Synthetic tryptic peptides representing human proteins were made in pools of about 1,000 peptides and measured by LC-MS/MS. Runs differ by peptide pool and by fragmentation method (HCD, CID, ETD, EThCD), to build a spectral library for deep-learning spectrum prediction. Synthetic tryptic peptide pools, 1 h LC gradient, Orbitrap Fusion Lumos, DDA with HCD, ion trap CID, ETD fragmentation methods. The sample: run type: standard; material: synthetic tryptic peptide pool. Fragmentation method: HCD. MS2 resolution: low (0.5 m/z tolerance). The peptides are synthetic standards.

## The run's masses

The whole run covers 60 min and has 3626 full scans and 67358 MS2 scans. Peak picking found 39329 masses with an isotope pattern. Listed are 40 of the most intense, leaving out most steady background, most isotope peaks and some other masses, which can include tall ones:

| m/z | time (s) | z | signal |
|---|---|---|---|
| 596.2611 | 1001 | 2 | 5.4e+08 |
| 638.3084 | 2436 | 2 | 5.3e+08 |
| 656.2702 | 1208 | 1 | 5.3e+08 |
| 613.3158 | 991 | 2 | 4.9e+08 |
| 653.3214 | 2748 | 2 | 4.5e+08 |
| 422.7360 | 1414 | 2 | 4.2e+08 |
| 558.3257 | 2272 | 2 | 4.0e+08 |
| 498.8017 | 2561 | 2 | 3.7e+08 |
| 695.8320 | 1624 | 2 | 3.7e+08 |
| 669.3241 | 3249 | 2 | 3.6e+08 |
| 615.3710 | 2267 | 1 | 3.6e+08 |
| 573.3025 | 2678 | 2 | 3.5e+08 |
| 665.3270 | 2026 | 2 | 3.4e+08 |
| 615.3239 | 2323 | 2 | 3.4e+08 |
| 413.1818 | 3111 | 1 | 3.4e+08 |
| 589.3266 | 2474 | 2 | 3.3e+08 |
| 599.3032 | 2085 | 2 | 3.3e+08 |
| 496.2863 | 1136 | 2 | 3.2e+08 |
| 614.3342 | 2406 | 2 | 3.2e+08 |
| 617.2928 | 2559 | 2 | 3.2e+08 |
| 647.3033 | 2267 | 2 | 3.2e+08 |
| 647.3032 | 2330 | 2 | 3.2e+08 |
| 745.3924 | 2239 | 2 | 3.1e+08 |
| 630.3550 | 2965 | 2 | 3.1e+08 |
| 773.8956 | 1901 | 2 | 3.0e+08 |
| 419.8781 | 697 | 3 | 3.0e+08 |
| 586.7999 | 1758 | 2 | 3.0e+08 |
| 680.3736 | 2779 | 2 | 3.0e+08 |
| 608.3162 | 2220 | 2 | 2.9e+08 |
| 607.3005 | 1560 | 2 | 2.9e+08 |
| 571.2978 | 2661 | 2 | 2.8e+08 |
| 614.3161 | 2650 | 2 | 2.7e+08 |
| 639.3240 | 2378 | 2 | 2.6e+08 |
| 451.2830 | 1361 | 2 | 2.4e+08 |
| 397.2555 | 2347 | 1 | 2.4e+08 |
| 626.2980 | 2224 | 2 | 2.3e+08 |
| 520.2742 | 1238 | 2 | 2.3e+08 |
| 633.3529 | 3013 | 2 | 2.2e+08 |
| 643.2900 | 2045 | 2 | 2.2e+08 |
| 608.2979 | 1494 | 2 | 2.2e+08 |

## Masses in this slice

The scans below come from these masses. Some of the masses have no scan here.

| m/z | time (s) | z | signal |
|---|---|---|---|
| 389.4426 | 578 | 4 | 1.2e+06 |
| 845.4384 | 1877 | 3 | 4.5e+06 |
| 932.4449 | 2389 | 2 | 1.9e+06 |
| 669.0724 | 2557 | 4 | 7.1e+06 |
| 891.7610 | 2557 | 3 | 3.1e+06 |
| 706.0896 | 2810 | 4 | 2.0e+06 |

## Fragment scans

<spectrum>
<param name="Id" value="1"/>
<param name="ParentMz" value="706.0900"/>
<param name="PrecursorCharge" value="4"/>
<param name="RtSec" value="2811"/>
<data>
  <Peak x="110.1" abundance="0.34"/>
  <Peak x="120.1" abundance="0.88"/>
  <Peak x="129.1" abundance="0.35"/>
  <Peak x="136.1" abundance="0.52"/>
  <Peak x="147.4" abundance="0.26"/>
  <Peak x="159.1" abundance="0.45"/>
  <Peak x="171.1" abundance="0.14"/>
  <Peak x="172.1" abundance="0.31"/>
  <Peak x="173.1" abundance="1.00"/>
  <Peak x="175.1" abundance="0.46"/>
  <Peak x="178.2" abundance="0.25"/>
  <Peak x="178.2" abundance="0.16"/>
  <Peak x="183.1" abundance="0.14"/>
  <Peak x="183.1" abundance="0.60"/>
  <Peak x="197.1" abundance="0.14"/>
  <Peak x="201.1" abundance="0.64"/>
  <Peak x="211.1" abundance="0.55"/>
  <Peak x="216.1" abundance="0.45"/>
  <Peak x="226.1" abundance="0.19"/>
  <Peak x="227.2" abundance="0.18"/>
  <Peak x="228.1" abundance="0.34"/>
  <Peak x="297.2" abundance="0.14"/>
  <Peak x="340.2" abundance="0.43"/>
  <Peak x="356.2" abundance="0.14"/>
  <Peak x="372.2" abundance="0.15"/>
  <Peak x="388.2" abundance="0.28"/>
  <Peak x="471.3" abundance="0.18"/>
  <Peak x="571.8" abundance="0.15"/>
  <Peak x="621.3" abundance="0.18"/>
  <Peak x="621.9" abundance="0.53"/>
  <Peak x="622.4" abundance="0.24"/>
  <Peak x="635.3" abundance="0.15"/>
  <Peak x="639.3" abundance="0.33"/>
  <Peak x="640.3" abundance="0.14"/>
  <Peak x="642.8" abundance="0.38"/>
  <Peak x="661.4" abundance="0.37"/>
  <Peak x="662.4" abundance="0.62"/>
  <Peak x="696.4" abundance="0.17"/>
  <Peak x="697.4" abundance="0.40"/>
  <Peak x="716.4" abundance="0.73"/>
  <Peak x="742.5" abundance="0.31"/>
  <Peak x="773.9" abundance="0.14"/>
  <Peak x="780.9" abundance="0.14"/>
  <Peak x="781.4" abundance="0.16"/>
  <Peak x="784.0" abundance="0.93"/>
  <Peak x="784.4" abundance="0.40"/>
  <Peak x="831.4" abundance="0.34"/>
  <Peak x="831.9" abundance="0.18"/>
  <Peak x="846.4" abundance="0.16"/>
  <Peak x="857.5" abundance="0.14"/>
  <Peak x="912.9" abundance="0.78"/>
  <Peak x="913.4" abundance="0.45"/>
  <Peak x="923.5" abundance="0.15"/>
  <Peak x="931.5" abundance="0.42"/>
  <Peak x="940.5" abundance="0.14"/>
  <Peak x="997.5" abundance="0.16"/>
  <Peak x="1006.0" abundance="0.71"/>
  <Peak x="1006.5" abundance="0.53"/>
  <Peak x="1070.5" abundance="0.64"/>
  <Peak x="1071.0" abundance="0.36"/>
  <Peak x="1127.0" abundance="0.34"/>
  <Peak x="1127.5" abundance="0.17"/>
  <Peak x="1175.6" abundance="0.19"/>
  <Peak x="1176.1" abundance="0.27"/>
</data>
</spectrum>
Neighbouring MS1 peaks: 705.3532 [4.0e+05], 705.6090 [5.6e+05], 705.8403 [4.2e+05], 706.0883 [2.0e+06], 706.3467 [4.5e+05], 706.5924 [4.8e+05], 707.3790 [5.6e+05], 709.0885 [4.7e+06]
Proposed sequence: ESGASHLSFPKNSKYEYDPDISPPR (confidence 0.45); or other (confidence 0.55)
Marked peaks: 110.1 (H immonium) | 120.1 (F immonium) | 136.1 (Y immonium) | 175.1 (y1) | 642.8 (b17+++) | 781.4 (y7) | 784.0 (y13++) | 831.9 (y14-H2O++) | 1070.5 (y18++) | 1127.0 (y19++ or b20++)

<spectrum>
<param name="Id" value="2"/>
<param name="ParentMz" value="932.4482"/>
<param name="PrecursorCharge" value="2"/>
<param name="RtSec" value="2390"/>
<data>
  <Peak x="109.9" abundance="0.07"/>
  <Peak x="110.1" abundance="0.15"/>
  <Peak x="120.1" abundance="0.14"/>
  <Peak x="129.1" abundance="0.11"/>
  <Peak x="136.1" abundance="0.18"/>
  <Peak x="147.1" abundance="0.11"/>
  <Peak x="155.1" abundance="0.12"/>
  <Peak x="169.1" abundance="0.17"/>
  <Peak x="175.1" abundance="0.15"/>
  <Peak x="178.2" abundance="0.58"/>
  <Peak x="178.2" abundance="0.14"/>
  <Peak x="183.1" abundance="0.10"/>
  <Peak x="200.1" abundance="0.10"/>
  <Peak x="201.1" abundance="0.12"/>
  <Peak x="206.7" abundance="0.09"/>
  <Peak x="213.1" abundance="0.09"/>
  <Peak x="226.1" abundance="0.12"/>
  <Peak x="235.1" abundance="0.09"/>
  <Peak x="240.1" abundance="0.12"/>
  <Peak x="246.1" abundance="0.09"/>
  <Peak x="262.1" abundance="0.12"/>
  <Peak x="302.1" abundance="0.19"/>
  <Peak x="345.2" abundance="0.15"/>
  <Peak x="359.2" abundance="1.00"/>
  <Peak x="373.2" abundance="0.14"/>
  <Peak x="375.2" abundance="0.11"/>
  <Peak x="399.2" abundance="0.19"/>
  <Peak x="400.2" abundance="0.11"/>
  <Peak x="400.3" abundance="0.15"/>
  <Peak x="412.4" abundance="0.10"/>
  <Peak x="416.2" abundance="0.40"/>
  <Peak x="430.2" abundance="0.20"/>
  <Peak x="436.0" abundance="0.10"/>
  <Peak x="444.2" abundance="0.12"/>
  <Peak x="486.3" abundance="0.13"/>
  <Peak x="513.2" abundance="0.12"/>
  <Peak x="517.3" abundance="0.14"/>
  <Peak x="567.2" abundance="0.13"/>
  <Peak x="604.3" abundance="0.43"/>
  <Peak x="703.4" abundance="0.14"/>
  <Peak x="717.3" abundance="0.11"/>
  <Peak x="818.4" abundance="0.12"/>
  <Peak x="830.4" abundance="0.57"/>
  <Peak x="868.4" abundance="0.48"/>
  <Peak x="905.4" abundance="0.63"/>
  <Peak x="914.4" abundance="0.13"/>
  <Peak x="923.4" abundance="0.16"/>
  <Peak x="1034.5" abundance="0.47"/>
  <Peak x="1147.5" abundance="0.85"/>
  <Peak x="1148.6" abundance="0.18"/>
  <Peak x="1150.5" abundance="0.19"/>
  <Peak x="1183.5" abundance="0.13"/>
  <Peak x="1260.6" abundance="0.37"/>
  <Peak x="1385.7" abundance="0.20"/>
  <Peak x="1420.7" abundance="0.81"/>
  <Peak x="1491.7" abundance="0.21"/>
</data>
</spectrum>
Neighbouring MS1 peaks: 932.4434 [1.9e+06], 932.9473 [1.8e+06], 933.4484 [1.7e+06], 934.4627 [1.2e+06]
Proposed sequence: EC[+57.0215]VQSLLELGMDSNLR (confidence 0.90)
Marked peaks: 175.1 (y1) | 262.1 (a2) | 444.2 (y8-H2O++) | 517.3 (b4) | 604.3 (y5) | 717.3 (b6) | 830.4 (b7) | 905.4 (y8) | 923.4 (precursor-H2O++) | 1034.5 (y9) | 1147.5 (y10) | 1148.6 (y10 isotope) | 1260.6 (y11)

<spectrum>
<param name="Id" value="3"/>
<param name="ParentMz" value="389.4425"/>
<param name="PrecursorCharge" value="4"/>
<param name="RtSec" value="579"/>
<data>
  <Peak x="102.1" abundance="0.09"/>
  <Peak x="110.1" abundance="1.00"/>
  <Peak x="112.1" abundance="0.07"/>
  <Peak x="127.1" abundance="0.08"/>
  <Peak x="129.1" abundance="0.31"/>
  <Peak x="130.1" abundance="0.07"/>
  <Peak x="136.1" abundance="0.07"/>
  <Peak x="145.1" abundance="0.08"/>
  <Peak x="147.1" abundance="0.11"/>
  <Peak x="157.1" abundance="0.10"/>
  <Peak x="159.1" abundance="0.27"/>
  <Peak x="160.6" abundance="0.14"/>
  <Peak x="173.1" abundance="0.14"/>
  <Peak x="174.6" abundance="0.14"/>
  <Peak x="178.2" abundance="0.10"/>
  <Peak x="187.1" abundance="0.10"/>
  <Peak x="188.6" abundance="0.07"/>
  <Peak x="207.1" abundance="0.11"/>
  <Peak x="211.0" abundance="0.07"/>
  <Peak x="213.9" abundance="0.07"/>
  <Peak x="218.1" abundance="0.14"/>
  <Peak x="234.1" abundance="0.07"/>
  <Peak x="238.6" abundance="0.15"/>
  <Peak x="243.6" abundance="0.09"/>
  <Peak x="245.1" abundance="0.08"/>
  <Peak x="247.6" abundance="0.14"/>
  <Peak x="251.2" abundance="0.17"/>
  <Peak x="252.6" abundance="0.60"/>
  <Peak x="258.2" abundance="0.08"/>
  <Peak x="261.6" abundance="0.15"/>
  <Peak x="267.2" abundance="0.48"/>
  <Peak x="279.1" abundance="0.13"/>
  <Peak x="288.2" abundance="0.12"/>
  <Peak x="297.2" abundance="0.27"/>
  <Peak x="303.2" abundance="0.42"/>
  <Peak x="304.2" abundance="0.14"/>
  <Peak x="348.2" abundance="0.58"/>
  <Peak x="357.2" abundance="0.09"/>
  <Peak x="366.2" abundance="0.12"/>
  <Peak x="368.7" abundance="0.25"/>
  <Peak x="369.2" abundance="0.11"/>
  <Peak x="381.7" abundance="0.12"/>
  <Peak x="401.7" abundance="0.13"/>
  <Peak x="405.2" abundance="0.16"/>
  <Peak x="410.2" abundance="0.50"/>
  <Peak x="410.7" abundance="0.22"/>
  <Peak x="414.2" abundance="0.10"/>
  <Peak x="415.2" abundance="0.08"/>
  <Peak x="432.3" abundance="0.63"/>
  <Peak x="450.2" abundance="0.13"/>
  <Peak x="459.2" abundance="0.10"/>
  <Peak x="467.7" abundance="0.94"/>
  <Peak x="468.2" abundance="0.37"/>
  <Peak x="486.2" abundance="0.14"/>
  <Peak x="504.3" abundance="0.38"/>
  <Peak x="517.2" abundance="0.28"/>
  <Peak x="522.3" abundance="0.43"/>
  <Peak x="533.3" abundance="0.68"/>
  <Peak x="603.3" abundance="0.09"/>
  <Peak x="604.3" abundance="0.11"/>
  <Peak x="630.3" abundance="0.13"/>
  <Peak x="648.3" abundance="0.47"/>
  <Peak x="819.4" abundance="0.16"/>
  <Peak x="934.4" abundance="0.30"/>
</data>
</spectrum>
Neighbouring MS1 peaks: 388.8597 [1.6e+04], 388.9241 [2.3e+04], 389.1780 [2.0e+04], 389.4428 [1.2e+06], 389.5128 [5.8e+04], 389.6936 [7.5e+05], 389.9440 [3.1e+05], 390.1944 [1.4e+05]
Proposed sequence: SMESSVLLSMSIDR (confidence 0.40); or KEM[+15.9949]QADDELLHPL (confidence 0.10); or other (confidence 0.50)
The fragments do not clearly separate these candidates.
Marked peaks, taking the likeliest candidate: 157.1 (y1-H2O) | 348.2 (b3) | 467.7 (b9++ or y8++) | 504.3 (b5-H2O) | 517.2 (y9++) | 522.3 (b5) | 533.3 (b10++) | 603.3 (y5-H2O or b6-H2O) | 604.3 (y11++ or y5-NH3) | 934.4 (b9 or y8)

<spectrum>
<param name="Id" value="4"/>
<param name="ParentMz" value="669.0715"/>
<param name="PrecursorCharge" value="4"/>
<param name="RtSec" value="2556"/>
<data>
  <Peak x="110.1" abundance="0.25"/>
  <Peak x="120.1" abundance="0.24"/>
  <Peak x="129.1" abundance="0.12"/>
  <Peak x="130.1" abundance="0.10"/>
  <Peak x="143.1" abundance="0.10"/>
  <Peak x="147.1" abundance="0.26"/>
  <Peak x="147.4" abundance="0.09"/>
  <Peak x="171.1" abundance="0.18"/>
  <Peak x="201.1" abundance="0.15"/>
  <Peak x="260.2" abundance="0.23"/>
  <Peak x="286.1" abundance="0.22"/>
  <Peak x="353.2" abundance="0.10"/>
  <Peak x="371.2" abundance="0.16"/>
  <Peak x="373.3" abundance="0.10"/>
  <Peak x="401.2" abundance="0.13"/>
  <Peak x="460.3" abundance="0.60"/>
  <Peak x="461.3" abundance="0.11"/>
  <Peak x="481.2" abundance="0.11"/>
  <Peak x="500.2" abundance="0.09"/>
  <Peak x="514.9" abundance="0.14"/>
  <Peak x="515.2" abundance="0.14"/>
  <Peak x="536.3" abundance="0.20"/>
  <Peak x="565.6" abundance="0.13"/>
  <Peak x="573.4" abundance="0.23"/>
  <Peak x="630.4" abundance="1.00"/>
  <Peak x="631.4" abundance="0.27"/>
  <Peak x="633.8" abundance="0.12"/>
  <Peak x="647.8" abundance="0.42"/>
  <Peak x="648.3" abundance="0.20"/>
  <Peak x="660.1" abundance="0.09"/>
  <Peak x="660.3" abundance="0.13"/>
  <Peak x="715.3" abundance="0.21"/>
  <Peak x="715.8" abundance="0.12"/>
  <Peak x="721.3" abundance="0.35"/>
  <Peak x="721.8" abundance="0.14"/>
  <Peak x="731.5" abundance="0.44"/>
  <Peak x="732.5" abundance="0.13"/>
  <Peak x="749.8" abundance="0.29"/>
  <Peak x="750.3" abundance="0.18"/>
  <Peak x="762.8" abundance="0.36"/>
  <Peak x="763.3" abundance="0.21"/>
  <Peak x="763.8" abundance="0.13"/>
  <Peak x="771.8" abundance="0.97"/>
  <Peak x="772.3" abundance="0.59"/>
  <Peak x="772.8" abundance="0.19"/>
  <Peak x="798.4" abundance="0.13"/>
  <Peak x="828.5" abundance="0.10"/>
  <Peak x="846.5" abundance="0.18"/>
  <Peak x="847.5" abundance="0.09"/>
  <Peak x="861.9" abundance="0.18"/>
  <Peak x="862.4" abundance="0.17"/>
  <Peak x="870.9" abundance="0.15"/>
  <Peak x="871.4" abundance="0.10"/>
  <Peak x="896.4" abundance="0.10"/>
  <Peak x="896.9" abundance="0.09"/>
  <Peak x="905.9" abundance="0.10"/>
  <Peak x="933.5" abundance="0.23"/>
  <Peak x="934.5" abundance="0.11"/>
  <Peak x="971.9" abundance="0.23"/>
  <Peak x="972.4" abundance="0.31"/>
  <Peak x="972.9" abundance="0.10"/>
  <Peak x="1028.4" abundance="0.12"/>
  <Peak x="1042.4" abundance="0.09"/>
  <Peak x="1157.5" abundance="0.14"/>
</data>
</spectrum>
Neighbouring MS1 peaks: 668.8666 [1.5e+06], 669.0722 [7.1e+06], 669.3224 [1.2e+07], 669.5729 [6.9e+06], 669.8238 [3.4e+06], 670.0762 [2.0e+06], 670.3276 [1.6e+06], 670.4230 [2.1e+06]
Proposed sequence: SDC[+57.0215]DSSPEHNLTKIANGVPNSKGDK as its M+3 isotope (confidence 0.85); or AEFDAVVGYLEDIIMDDEFQLLQ (confidence 0.05)
The fragments do not clearly separate these candidates.
Marked peaks, taking the likeliest candidate: 110.1 (H immonium) | 129.1 (y1-H2O) | 147.1 (y1) | 373.3 (y7++) | 514.9 (y15+++) | 630.4 (y6-H2O) | 631.4 (y6-H2O isotope) | 648.3 (y6) | 715.3 (y14++) | 771.8 (y15++) | 828.5 (b15++ or y16++) | 896.9 (y17++)

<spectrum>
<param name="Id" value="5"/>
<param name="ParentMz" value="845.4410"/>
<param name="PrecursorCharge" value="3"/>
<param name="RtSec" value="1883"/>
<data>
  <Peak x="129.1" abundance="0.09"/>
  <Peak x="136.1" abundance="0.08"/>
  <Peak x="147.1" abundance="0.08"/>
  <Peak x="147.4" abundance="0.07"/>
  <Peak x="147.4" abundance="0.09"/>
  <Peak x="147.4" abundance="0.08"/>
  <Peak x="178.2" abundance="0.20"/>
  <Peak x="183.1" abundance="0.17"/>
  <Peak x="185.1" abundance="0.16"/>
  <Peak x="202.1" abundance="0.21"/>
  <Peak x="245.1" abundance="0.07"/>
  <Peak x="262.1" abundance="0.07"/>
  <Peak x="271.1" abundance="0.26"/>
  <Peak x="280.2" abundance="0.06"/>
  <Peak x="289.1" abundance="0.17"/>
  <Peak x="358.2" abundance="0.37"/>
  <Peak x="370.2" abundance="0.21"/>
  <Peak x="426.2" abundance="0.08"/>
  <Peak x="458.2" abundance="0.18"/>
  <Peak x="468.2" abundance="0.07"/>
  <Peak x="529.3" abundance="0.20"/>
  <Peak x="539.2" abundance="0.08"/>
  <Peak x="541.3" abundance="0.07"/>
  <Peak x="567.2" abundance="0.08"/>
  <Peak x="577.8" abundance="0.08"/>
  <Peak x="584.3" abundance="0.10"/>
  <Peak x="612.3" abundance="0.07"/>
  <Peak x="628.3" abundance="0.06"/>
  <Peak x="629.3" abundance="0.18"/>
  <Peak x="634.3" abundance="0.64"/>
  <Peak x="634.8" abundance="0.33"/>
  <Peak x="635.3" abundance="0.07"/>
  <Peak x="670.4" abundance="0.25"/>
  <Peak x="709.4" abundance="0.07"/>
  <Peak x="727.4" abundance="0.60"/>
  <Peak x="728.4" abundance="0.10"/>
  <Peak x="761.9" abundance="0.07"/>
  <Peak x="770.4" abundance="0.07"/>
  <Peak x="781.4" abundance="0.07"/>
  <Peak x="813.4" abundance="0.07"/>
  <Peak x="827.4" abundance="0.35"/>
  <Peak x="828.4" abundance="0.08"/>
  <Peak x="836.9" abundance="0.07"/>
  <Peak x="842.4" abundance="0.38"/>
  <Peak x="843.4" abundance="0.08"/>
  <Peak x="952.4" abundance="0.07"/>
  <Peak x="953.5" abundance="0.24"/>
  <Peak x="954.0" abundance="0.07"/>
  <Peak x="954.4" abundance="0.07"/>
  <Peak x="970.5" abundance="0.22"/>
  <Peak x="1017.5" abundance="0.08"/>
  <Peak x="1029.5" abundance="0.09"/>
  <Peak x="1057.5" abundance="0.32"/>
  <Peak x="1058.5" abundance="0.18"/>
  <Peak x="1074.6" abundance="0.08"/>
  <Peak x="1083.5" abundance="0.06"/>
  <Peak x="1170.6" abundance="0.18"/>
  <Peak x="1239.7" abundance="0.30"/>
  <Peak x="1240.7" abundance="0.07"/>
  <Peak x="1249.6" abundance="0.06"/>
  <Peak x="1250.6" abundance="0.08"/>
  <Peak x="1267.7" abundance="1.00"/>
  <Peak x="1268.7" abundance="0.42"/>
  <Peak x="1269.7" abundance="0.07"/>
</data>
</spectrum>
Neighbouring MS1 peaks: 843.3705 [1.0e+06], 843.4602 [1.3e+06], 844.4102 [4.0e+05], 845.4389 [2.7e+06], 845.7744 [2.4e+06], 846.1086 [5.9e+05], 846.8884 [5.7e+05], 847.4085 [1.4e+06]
Proposed sequence: no confident match

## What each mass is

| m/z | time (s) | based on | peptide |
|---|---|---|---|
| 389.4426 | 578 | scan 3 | SMESSVLLSMSIDR (only a guess) |
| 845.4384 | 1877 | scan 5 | not assigned |
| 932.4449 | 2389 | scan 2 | EC[+57.0215]VQSLLELGMDSNLR |
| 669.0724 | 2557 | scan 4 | SDC[+57.0215]DSSPEHNLTKIANGVPNSKGDK as its M+3 isotope |
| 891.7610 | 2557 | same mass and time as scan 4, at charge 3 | SDC[+57.0215]DSSPEHNLTKIANGVPNSKGDK as its M+3 isotope |
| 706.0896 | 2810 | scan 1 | ESGASHLSFPKNSKYEYDPDISPPR (only a guess) |